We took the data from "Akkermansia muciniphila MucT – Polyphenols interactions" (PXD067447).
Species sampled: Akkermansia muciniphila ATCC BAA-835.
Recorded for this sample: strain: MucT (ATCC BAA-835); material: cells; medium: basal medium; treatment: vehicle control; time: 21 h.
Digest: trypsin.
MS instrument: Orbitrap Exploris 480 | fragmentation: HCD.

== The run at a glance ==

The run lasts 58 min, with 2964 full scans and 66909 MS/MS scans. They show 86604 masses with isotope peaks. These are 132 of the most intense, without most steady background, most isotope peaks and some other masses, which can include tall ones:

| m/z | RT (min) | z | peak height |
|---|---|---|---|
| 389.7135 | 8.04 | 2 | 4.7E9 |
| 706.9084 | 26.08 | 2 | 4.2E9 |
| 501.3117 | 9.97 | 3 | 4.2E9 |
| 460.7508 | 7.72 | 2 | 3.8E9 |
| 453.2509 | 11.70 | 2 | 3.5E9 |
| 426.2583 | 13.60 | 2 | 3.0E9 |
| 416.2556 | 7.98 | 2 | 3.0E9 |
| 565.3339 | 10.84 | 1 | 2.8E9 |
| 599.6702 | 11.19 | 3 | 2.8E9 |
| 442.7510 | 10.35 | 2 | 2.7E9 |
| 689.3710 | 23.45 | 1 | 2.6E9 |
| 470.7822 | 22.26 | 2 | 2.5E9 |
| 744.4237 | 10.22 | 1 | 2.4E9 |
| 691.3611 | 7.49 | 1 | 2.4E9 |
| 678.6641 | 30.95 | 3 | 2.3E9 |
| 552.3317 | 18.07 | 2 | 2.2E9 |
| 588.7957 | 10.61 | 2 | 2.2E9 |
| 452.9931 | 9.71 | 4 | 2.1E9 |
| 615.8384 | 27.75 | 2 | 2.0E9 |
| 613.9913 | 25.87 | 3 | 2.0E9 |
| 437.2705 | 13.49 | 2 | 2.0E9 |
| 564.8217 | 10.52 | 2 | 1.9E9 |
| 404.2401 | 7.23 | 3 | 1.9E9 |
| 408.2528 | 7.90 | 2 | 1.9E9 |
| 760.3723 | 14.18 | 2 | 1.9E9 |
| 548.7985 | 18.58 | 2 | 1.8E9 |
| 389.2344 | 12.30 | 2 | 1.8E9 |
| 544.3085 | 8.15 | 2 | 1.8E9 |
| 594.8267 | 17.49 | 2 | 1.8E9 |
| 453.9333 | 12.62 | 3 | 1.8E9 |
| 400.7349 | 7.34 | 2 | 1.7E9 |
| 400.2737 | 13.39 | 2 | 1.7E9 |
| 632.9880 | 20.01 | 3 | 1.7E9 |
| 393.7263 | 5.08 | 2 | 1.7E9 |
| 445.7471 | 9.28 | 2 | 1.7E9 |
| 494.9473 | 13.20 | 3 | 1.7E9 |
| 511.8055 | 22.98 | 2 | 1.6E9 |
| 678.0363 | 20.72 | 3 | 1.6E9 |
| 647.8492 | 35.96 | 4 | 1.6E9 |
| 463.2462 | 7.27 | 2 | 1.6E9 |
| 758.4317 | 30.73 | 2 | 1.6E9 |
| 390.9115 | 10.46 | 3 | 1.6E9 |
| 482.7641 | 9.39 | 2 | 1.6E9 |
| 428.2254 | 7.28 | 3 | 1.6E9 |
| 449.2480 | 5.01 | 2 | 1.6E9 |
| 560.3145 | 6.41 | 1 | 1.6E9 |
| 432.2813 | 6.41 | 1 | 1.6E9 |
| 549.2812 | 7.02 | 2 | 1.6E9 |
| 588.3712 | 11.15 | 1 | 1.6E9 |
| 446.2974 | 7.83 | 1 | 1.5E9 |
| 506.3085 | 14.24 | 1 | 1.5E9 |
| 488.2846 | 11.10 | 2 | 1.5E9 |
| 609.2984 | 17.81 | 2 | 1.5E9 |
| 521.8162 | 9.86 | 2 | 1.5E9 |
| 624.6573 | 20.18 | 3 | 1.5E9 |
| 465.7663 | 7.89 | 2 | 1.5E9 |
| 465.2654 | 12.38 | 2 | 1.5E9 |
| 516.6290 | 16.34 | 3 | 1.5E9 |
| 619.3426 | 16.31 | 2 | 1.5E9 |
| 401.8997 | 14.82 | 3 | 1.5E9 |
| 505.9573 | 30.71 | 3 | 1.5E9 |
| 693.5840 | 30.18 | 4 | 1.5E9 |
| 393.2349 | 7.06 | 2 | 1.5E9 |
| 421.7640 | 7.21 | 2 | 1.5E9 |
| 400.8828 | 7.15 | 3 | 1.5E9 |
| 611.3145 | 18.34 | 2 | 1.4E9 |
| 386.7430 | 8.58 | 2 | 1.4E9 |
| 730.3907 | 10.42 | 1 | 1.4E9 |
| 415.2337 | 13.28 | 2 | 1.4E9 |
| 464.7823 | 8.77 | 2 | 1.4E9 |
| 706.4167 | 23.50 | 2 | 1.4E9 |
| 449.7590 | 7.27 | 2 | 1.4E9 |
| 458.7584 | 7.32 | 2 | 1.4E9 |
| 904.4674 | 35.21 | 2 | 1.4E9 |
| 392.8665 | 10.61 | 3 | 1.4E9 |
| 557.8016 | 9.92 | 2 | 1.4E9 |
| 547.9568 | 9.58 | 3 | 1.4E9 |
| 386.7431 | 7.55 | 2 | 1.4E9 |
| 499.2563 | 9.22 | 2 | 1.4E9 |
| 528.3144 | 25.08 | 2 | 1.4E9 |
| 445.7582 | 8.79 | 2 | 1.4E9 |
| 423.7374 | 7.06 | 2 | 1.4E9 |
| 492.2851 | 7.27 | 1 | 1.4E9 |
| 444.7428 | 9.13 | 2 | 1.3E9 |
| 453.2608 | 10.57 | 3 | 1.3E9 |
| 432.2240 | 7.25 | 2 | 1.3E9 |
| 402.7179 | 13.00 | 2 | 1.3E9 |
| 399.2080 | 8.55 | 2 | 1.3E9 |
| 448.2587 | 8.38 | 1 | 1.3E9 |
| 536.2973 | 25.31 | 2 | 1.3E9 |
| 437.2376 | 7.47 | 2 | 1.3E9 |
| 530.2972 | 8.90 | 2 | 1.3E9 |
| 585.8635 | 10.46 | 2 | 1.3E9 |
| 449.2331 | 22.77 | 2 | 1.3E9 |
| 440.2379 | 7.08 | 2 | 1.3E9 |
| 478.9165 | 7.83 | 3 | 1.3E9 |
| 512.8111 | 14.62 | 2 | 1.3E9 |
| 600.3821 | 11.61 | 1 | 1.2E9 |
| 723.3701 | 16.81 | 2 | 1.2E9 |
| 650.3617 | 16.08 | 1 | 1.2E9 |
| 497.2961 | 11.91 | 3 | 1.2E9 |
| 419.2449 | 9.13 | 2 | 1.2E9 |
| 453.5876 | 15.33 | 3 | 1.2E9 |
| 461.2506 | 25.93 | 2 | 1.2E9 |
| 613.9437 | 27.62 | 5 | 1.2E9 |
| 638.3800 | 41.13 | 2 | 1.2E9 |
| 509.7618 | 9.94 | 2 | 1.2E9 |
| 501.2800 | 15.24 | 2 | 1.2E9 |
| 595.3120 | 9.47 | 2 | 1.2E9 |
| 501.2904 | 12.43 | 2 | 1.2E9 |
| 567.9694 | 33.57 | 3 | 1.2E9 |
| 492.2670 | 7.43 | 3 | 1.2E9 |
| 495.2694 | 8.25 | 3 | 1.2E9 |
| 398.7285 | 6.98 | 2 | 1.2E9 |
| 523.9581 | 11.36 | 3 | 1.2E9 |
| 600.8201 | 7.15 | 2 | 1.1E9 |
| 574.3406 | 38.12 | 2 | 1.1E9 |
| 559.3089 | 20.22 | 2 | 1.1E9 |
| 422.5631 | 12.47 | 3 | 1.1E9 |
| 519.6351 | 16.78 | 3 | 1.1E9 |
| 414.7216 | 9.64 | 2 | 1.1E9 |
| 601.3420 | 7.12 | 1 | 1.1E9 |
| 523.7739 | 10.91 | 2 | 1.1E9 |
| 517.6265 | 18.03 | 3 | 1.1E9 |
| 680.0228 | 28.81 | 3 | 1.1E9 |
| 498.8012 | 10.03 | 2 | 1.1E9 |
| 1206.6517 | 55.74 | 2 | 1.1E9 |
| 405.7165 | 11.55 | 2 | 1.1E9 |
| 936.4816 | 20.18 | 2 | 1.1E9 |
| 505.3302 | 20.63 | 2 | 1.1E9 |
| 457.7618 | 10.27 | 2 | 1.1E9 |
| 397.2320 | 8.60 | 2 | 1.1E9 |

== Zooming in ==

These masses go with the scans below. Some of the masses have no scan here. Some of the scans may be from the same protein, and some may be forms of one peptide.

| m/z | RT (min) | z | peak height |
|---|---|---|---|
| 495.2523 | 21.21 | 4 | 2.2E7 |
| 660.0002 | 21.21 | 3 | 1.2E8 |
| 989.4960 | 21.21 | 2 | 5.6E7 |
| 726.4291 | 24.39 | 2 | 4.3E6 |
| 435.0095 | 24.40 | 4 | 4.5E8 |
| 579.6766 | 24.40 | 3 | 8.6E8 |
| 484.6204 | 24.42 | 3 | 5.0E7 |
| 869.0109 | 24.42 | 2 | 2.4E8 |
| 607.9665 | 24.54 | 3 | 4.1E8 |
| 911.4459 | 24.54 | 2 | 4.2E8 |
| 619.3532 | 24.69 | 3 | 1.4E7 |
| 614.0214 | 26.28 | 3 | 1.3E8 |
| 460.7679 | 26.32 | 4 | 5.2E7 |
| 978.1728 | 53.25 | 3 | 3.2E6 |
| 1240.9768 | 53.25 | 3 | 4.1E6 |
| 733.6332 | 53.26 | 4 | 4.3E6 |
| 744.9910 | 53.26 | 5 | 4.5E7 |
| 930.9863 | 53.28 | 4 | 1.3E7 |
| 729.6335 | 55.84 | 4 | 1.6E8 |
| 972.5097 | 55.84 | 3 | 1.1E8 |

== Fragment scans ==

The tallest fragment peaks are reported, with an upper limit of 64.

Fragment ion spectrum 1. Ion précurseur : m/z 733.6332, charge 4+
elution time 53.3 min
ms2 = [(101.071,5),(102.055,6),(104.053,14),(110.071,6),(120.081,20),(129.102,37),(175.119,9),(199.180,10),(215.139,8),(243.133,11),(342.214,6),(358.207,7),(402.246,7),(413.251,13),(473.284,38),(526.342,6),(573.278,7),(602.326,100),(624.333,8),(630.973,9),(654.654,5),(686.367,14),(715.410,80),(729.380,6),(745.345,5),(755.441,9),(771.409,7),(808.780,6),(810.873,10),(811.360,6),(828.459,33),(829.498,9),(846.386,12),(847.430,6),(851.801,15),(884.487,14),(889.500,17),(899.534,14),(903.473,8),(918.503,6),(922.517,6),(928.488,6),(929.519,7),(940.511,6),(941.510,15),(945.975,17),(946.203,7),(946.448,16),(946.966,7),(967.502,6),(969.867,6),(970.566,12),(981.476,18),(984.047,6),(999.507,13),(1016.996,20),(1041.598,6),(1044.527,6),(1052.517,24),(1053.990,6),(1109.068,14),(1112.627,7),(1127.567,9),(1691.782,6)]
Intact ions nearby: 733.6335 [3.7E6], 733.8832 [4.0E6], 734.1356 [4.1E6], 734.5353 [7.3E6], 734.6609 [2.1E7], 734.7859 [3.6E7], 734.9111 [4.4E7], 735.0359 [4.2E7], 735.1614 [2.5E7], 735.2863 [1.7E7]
Possible peptides:
- LGVRESLEDQTM(+15.99)NMAKAAAALIEANIR (confidence 80%)
- LGVRESLEDQTMNM(+15.99)AKAAAALIEANIR (confidence 20%)
Protein: L-fucose isomerase (fucI, B2UN39)
Ions assigned for the leading candidate: 101.07 = Q immonium, 102.06 = E immonium, 104.05 = M immonium, 175.12 = y(1), 215.14 = int. LE-CO, 243.13 = int. LE, 342.21 = int. AKAA, 358.21 = y(6)²⁺, 402.25 = y(3), 473.28 = y(4), 602.33 = y(5), 630.97 = b(17)³⁺, 654.65 = b(18)³⁺, 715.41 = y(6), 729.38 = prec-NH3⁴⁺, 745.35 = b(13)²⁺, 755.44 = b(7), 810.87 = b(14)²⁺, 846.39 = b(15)²⁺, 884.49 = b(8), 899.53 = y(8), 970.57 = y(9), 981.48 = b(18)²⁺, 999.51 = b(9), 1017.00 = b(19)²⁺, 1041.60 = y(10), 1052.52 = b(20)²⁺, 1109.07 = b(21)²⁺, 1112.63 = y(11), 1127.57 = b(10), 1691.78 = b(15)

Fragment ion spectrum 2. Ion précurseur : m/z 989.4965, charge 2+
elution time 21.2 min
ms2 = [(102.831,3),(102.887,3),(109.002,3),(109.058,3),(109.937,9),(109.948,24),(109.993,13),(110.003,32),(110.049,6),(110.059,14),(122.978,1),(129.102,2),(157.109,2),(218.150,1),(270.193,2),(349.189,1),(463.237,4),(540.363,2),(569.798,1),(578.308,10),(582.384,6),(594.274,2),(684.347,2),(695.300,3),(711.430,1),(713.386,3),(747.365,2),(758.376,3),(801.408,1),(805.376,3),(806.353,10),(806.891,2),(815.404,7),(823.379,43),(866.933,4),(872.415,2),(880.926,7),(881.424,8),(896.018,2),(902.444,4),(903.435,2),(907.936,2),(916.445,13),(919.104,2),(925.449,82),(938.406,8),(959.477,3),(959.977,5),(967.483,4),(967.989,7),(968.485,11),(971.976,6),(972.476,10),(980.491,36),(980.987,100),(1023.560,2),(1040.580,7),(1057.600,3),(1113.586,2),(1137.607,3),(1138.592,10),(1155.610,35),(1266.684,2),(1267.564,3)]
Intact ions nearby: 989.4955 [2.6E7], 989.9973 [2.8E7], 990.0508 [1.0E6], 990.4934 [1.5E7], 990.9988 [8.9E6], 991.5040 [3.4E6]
Possible peptides:
- RLGVRESLEDQTMNMAK (confidence 99%)
Protein: L-fucose isomerase (fucI, B2UN39)
Ions assigned: 129.10 = y(1)-H2O, 218.15 = y(2), 270.19 = b(2), 349.19 = y(3), 463.24 = y(4), 569.80 = b(10)-NH3²⁺, 578.31 = b(10)²⁺, 582.38 = b(5), 594.27 = y(5), 684.35 = b(12)-NH3²⁺, 711.43 = b(6), 758.38 = b(13)²⁺, 805.38 = y(7)-H2O, 806.35 = y(7)-NH3, 806.89 = b(14)-NH3²⁺, 815.40 = b(14)²⁺, 823.38 = y(7), 872.42 = b(15)-NH3²⁺, 880.93 = b(15)²⁺, 881.42 = b(15)²⁺ M+1, 902.44 = y(16)-H2O²⁺, 907.94 = b(16)-NH3²⁺, 916.45 = b(16)²⁺, 938.41 = y(8), 980.49 = prec-H2O²⁺, 980.99 = prec-NH3²⁺, 1023.56 = b(9)-NH3, 1040.58 = b(9), 1137.61 = b(10)-H2O, 1138.59 = b(10)-NH3, 1155.61 = b(10), 1267.56 = y(11)

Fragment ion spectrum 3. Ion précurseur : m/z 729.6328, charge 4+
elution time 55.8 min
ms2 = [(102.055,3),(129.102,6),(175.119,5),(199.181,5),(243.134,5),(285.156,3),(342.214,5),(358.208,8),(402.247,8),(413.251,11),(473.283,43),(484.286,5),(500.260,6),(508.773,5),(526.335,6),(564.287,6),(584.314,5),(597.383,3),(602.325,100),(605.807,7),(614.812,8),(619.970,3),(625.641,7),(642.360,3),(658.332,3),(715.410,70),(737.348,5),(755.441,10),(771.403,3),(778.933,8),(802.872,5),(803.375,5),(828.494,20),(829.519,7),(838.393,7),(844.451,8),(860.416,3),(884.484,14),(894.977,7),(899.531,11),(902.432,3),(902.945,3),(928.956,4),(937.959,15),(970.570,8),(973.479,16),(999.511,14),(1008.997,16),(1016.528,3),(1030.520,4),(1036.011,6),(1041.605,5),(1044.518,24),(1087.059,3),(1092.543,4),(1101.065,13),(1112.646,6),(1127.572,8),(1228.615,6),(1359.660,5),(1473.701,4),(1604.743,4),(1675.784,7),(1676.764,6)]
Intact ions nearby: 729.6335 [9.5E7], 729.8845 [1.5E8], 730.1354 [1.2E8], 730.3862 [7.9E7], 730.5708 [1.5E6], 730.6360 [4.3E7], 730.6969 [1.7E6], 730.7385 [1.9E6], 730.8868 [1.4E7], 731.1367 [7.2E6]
Possible peptides:
- LGVRESLEDQTMNMAKAAAALIEANIR (confidence 99%)
Protein: L-fucose isomerase (fucI, B2UN39)
Ions assigned: 102.06 = E immonium, 175.12 = y(1), 243.13 = int. LE, 285.16 = int. AAAA, 342.21 = int. AKAA, 358.21 = y(6)²⁺, 402.25 = y(3), 473.28 = y(4), 500.26 = b(9)²⁺, 564.29 = b(10)²⁺, 584.31 = y(5)-H2O, 602.33 = y(5), 605.81 = b(11)-H2O²⁺, 614.81 = b(11)²⁺, 625.64 = b(17)³⁺, 642.36 = b(6), 715.41 = y(6), 737.35 = b(13)²⁺, 755.44 = b(7), 778.93 = y(15)²⁺, 802.87 = b(14)²⁺, 803.38 = b(14)²⁺ M+1, 828.49 = y(7), 838.39 = b(15)²⁺, 844.45 = y(16)²⁺, 884.48 = b(8), 894.98 = y(17)²⁺, 899.53 = y(8), 928.96 = b(17)-H2O²⁺, 937.96 = b(17)²⁺, 970.57 = y(9), 973.48 = b(18)²⁺, 999.51 = b(9), 1009.00 = b(19)²⁺, 1016.53 = y(19)²⁺, 1036.01 = b(20)-NH3²⁺, 1041.61 = y(10), 1044.52 = b(20)²⁺, 1092.54 = b(21)-NH3²⁺, 1101.07 = b(21)²⁺, 1112.65 = y(11), 1127.57 = b(10), 1228.62 = b(11), 1359.66 = b(12), 1473.70 = b(13), 1604.74 = b(14), 1675.78 = b(15)

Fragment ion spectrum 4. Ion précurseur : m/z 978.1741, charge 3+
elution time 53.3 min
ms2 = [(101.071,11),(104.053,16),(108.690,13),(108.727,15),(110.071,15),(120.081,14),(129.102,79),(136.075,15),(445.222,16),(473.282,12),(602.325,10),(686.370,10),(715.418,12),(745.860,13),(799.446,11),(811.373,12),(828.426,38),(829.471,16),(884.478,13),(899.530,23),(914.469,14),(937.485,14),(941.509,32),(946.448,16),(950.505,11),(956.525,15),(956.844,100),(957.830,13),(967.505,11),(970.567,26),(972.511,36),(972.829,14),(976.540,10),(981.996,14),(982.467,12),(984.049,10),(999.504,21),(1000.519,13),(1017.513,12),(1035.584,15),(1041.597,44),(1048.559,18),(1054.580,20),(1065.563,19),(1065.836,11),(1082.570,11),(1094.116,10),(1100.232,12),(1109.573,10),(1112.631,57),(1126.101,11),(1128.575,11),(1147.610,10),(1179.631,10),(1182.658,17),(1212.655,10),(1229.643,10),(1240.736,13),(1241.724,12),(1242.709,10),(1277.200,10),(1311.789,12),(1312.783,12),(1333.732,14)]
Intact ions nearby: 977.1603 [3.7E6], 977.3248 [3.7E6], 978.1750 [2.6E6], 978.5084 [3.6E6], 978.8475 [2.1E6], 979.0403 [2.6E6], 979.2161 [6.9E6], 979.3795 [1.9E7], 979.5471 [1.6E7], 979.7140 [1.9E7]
Relative to scan 3, this peptide measures about 17.00 Da heavier. Recurring here: scan 3's b(9), y(4), y(5), y(6), y(8), y(9), y(10) and y(11). Shifted by that mass, divided by the ion's charge: scan 3's b(14)²⁺ to 811.37, b(17)²⁺ to 946.45.
Possible peptides:
- LGVRESLEDQTM(+15.99)N(+0.98)MAKAAAALIEANIR (confidence 50%)
- LGVRESLEDQ(+0.98)TM(+15.99)NMAKAAAALIEANIR (confidence 15%)
- LGVRESLEDQTM(+15.99)NMAKAAAALIEANIR picked at isotope +1 (confidence 10%)
- LGVRESLEDQTMNM(+15.99)AKAAAALIEANIR picked at isotope +1 (confidence 10%)
Protein: L-fucose isomerase (fucI, B2UN39)
Ions assigned for the leading candidate: 101.07 = Q immonium, 104.05 = M immonium, 473.28 = y(4), 602.33 = y(5), 715.42 = y(6), 811.37 = b(14)²⁺, 884.48 = b(8), 899.53 = y(8), 946.45 = b(17)²⁺, 967.51 = y(18)²⁺, 970.57 = y(9), 982.47 = b(9)-NH3, 999.50 = b(9), 1041.60 = y(10), 1109.57 = b(10)-H2O, 1112.63 = y(11), 1240.74 = y(12), 1311.79 = y(13), 1312.78 = y(13) M+1

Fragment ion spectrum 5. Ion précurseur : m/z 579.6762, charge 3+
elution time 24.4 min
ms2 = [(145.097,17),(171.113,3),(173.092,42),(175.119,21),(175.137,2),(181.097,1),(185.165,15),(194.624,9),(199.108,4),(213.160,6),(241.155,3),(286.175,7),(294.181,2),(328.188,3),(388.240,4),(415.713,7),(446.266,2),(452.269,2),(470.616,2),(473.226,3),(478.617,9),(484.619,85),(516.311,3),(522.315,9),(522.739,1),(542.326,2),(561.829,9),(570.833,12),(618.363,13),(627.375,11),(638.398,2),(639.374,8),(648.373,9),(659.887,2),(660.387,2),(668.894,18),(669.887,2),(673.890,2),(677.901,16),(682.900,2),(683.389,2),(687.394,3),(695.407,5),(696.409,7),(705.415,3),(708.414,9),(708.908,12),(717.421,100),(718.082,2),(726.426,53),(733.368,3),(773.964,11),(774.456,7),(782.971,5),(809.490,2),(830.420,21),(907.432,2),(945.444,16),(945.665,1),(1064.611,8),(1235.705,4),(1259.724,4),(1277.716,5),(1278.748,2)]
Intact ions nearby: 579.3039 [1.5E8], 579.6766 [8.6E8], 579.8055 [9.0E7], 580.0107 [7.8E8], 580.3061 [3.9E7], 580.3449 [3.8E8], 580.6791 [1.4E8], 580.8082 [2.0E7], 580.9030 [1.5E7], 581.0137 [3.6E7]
Possible peptides:
- TALPTIGIRPTIDGRR (confidence 99%)
Protein: L-fucose isomerase (fucI, B2UN39)
Ions assigned: 145.10 = a(2), 171.11 = int. IG, 173.09 = b(2), 175.12 = y(1), 181.10 = int. PT-H2O, 194.62 = y(3)²⁺, 199.11 = int. PT, 286.18 = b(3), 388.24 = y(3), 484.62 = y(13)³⁺, 522.32 = y(14)³⁺, 542.33 = y(9)²⁺, 561.83 = y(10)-H2O²⁺, 570.83 = y(10)²⁺, 627.38 = y(11)²⁺, 638.40 = int. PTIGIR, 668.89 = y(12)-H2O²⁺, 677.90 = y(12)²⁺, 717.42 = y(13)-H2O²⁺, 726.43 = y(13)²⁺, 773.96 = y(14)-H2O²⁺, 774.46 = y(14)-NH3²⁺, 782.97 = y(14)²⁺
Apparently also in the isolation window: LVDPDCQLVR (2+, m/z 579.30): 213.16 = b(2), 328.19 = b(3), 733.37 = y(6), 830.42 = y(7), 945.44 = y(8)

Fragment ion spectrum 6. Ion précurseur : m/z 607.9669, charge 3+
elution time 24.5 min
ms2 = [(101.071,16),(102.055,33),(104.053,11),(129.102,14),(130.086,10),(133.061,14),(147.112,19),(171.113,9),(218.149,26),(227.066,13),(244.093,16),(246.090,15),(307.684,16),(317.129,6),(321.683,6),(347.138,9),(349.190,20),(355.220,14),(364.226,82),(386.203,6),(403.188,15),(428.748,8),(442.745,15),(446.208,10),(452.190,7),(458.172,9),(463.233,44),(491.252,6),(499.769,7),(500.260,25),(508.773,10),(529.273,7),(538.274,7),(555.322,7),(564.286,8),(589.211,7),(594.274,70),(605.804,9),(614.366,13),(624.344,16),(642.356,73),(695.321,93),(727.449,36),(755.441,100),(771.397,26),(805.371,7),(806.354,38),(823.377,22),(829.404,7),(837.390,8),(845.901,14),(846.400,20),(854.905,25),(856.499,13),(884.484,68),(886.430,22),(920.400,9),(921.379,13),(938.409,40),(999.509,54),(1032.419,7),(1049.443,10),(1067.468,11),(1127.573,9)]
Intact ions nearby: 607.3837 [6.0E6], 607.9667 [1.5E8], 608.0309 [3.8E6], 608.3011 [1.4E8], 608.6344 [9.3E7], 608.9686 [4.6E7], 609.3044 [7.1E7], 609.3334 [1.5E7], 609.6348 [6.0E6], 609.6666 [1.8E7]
Against scan 2, the neutral mass is about 156.10 Da lighter. Shared peaks include that scan's y(2), y(3), y(4), y(5), y(7) and y(8). Moved by the same mass, divided by the ion's charge: scan 2's b(6) to 555.32 (b(5) here), b(9) to 884.48 (b(8) here), b(10) to 999.51 (b(9) here), b(10)²⁺ to 500.26 (b(9)²⁺ here).
Possible peptides:
- LGVRESLEDQTMNMAK (confidence 99%)
Protein: L-fucose isomerase (fucI, B2UN39)
Ions assigned: 101.07 = Q immonium, 102.06 = E immonium, 104.05 = M immonium, 129.10 = y(1)-H2O, 130.09 = y(1)-NH3, 147.11 = y(1), 171.11 = b(2), 218.15 = y(2), 244.09 = int. DQ, 246.09 = int. MN, 317.13 = int. NMA, 321.68 = b(6)²⁺, 347.14 = int. TMN, 349.19 = y(3), 403.19 = y(7)-H2O²⁺, 442.75 = b(8)²⁺, 446.21 = y(4)-NH3, 463.23 = y(4), 491.25 = b(9)-H2O²⁺, 500.26 = b(9)²⁺, 555.32 = b(5), 564.29 = b(10)²⁺, 594.27 = y(5), 605.80 = b(11)-H2O²⁺, 614.37 = a(6), 624.34 = b(6)-H2O, 642.36 = b(6), 695.32 = y(6), 727.45 = a(7), 755.44 = b(7), 805.37 = y(7)-H2O, 806.35 = y(7)-NH3, 823.38 = y(7), 845.90 = y(15)-H2O²⁺, 846.40 = y(15)-NH3²⁺, 854.91 = y(15)²⁺, 884.48 = b(8), 920.40 = y(8)-H2O, 921.38 = y(8)-NH3, 938.41 = y(8), 999.51 = b(9), 1049.44 = y(9)-H2O, 1127.57 = b(10)

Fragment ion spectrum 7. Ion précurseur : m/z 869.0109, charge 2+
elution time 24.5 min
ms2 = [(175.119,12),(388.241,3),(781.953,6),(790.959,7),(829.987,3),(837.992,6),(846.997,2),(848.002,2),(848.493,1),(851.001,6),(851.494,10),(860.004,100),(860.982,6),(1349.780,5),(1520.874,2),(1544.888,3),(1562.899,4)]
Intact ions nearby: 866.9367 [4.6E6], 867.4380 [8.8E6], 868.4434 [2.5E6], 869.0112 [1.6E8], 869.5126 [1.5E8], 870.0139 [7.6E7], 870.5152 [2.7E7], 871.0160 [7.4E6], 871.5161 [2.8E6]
Possible peptides:
- TALPTIGIRPTIDGRR (confidence 60%)
- none of these (confidence 40%)
Protein: L-fucose isomerase (fucI, B2UN39), if the peptide is right
Ions assigned: 175.12 = y(1), 388.24 = y(3), 781.95 = b(15)²⁺, 860.00 = prec-H2O²⁺, 1349.78 = b(13), 1544.89 = b(15)-H2O, 1562.90 = b(15)

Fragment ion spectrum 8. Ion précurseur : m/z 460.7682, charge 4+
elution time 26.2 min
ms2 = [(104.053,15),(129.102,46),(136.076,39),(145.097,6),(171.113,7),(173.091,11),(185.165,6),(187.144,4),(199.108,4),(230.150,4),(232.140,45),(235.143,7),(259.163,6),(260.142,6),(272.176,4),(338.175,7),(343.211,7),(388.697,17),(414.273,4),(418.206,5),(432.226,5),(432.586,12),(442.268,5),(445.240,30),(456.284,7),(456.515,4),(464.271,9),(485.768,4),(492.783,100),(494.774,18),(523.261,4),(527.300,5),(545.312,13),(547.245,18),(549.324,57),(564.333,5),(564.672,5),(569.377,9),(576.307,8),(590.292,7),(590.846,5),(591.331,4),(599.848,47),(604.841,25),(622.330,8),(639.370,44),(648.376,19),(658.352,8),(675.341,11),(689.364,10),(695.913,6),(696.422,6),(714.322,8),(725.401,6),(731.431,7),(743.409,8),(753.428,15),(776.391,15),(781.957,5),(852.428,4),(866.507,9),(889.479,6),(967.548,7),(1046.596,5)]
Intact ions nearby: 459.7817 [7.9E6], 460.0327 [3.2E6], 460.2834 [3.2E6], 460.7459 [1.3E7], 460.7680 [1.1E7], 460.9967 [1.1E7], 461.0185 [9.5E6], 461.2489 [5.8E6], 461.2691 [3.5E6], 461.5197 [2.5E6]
Possible peptides:
- MKTALPTIGIRPTIDGR (confidence 99%)
Protein: L-fucose isomerase (fucI, B2UN39)
Ions assigned: 104.05 = M immonium, 145.10 = int. TA-CO, 171.11 = int. IG, 173.09 = int. TA, 199.11 = int. PT, 230.15 = int. KT, 232.14 = y(2), 260.14 = b(2), 414.27 = int. KTAL, 432.23 = b(4), 432.59 = y(12)³⁺, 456.52 = prec-NH3⁴⁺, 464.27 = y(8)²⁺, 492.78 = y(9)²⁺, 527.30 = b(5)-H2O, 545.31 = b(5), 549.32 = y(10)²⁺, 590.85 = y(11)-H2O²⁺, 591.33 = y(11)-NH3²⁺, 599.85 = y(11)²⁺, 639.37 = y(12)-H2O²⁺, 648.38 = y(12)²⁺, 658.35 = y(6), 695.91 = y(13)-H2O²⁺, 725.40 = b(7)-H2O, 731.43 = y(14)-H2O²⁺, 743.41 = b(7), 781.96 = y(15)-H2O²⁺
Apparently also in the isolation window: NFKAEVYVLTKEEGGR (4+, m/z 460.75): 418.21 = y(4), 547.25 = y(5), 590.29 = b(5), 675.34 = y(6), 689.36 = b(6), 776.39 = y(7), 852.43 = b(7), 889.48 = y(8)

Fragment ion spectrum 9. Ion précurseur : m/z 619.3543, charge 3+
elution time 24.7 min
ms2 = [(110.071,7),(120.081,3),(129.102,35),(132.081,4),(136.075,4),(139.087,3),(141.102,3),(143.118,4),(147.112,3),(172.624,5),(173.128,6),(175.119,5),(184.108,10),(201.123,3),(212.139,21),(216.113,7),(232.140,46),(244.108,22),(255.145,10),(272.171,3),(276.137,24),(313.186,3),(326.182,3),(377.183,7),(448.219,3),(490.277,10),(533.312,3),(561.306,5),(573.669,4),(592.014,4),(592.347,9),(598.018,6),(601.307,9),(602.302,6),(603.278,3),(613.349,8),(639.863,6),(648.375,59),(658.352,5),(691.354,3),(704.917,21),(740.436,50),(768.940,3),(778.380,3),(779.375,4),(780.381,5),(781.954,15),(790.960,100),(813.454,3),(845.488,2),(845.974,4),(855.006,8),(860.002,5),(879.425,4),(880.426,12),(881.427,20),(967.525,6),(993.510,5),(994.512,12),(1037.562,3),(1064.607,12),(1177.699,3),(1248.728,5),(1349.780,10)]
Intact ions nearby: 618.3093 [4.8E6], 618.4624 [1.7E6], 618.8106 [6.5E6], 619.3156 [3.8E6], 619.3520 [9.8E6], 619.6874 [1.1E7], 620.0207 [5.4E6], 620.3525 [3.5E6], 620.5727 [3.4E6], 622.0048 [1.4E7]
Relative to scan 8, this peptide measures about 16.00 Da heavier. Shared peaks include scan 8's y(2). Moved by the same mass: scan 8's b(2) to 276.14, b(4) to 448.22, b(5) to 561.31.
Possible peptides:
- M(+15.99)KTALPTIGIRPTIDGR (confidence 99%)
Protein: L-fucose isomerase (fucI, B2UN39)
Ions assigned: 175.12 = y(1), 212.14 = b(2)-CH4SO, 232.14 = y(2), 276.14 = b(2), 313.19 = b(3)-CH4SO, 377.18 = b(3), 448.22 = b(4), 533.31 = a(5), 561.31 = b(5), 598.02 = prec-CH4SO³⁺, 613.35 = prec-H2O³⁺, 639.86 = b(12)-NH3²⁺, 648.38 = b(12)²⁺, 704.92 = y(13)²⁺, 740.44 = y(14)²⁺, 781.95 = y(15)-H2O²⁺, 790.96 = y(15)²⁺, 855.01 = y(16)²⁺, 967.53 = y(9)-NH3

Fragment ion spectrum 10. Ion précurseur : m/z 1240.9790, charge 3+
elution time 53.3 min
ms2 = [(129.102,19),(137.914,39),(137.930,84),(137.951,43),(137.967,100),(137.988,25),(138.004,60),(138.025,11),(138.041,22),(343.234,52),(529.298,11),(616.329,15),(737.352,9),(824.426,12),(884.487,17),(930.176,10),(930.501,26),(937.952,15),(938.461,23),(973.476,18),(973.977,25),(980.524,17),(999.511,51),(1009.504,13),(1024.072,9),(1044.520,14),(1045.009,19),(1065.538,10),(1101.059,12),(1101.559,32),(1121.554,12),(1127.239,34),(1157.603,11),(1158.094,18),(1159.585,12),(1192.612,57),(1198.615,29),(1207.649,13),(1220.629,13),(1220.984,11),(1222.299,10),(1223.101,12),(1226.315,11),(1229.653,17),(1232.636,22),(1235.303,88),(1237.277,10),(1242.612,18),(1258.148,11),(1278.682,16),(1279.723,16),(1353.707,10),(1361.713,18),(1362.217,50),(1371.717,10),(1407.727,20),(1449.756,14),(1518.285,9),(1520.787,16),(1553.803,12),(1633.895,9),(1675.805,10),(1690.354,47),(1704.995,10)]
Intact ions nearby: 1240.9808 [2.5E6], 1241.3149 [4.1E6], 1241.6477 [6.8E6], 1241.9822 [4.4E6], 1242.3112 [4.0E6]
Against scan 3, the neutral mass is about 805.41 Da heavier. Recurring here: that scan's b(8), b(9), b(13)²⁺, b(15), b(17)²⁺, b(18)²⁺, b(20)²⁺ and b(21)²⁺. Moved by the same mass: scan 3's y(1) to 980.52 (y(9) here), y(3) to 1207.65 (y(11) here), y(4) to 1278.68 (y(12) here), y(5) to 1407.73 (y(13) here), y(7) to 1633.90 (y(15) here).
Possible peptides:
- LGVRESLEDQTMNMAKAAAALIEANIRHASGEPVK (confidence 90%)
Protein: L-fucose isomerase (fucI, B2UN39)
Ions assigned: 129.10 = y(1)-H2O, 343.23 = y(3), 529.30 = y(5), 616.33 = y(6), 737.35 = b(13)²⁺, 824.43 = y(8), 884.49 = b(8), 937.95 = b(17)²⁺, 938.46 = b(17)²⁺ M+1, 973.48 = b(18)²⁺, 973.98 = b(18)²⁺ M+1, 980.52 = y(9), 999.51 = b(9), 1044.52 = b(20)²⁺, 1101.06 = b(21)²⁺, 1157.60 = b(22)²⁺, 1207.65 = y(11), 1235.30 = prec-NH3³⁺, 1278.68 = y(12), 1361.71 = y(26)²⁺, 1362.22 = b(26)-H2O²⁺, 1407.73 = y(13), 1633.90 = y(15), 1675.81 = b(15)

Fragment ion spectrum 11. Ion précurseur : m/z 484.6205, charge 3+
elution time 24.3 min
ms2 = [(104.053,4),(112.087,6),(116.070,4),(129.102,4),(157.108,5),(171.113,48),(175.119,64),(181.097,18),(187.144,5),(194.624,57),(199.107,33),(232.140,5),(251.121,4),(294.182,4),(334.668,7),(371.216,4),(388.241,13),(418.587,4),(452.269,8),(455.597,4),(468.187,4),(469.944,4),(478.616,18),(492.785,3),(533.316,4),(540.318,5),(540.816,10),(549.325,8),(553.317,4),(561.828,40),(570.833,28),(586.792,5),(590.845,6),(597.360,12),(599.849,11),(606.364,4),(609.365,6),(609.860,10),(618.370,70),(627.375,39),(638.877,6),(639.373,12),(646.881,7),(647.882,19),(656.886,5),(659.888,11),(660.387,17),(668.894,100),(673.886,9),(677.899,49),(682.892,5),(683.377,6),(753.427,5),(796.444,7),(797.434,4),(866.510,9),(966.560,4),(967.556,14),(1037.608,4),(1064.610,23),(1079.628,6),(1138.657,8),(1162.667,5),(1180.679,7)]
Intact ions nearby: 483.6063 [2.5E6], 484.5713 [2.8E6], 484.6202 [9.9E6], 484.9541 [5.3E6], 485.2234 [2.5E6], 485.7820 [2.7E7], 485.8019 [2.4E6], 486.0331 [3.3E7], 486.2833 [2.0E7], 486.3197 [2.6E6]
Relative to scan 5, this peptide measures about 285.17 Da lighter. The two peak together, so the shorter may have broken off the longer in the ion source. The peaks in common include that scan's y(1), y(3), y(3)²⁺, y(10)²⁺, y(11)²⁺ and y(12)²⁺.
Possible peptides:
- PTIGIRPTIDGRR (confidence 90%)
Protein: L-fucose isomerase (fucI, B2UN39)
Ions assigned: 112.09 = R-NH3 immonium, 157.11 = y(1)-H2O, 171.11 = a(2), 175.12 = y(1), 181.10 = b(2)-H2O, 194.62 = y(3)²⁺, 199.11 = b(2), 294.18 = b(3)-H2O, 371.22 = y(3)-NH3, 388.24 = y(3), 418.59 = y(11)³⁺, 452.27 = y(12)³⁺, 478.62 = prec-H2O³⁺, 533.32 = y(9)-H2O²⁺, 561.83 = y(10)-H2O²⁺, 570.83 = y(10)²⁺, 618.37 = y(11)-H2O²⁺, 627.38 = y(11)²⁺, 639.37 = b(12)²⁺, 668.89 = y(12)-H2O²⁺, 677.90 = y(12)²⁺, 796.44 = y(7)-H2O, 1064.61 = b(10)

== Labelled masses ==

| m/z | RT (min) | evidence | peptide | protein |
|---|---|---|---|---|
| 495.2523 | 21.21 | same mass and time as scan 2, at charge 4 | RLGVRESLEDQTMNMAK | fucI |
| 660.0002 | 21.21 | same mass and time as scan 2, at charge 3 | RLGVRESLEDQTMNMAK | fucI |
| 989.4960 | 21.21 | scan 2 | RLGVRESLEDQTMNMAK | fucI |
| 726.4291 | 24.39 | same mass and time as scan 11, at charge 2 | PTIGIRPTIDGRR | fucI |
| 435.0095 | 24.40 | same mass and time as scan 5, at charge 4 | TALPTIGIRPTIDGRR | fucI |
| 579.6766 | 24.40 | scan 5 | TALPTIGIRPTIDGRR | fucI |
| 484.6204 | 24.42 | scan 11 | PTIGIRPTIDGRR | fucI |
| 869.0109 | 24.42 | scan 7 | TALPTIGIRPTIDGRR (uncertain) | fucI, if the peptide is right |
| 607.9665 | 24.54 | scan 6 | LGVRESLEDQTMNMAK | fucI |
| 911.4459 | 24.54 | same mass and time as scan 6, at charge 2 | LGVRESLEDQTMNMAK | fucI |
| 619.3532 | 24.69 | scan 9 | M(+15.99)KTALPTIGIRPTIDGR | fucI |
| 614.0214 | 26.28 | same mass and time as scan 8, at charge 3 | MKTALPTIGIRPTIDGR | fucI |
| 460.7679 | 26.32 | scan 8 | MKTALPTIGIRPTIDGR | fucI |
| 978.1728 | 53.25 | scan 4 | LGVRESLEDQTM(+15.99)N(+0.98)MAKAAAALIEANIR (modification uncertain) | fucI |
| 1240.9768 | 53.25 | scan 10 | LGVRESLEDQTMNMAKAAAALIEANIRHASGEPVK | fucI |
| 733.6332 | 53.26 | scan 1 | LGVRESLEDQTM(+15.99)NMAKAAAALIEANIR (site uncertain) | fucI |
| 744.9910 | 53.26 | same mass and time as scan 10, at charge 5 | LGVRESLEDQTMNMAKAAAALIEANIRHASGEPVK | fucI |
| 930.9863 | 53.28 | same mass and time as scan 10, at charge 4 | LGVRESLEDQTMNMAKAAAALIEANIRHASGEPVK | fucI |
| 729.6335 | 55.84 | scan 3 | LGVRESLEDQTMNMAKAAAALIEANIR | fucI |
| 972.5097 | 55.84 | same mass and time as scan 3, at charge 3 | LGVRESLEDQTMNMAKAAAALIEANIR | fucI |

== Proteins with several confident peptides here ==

- Scans 1, 2, 3, 4, 5, 6, 8, 9, 10 and 11: 7 peptides of L-fucose isomerase (fucI, B2UN39). These scans cover residues 1-53 of its 592 residues. Scan 7 may belong here too.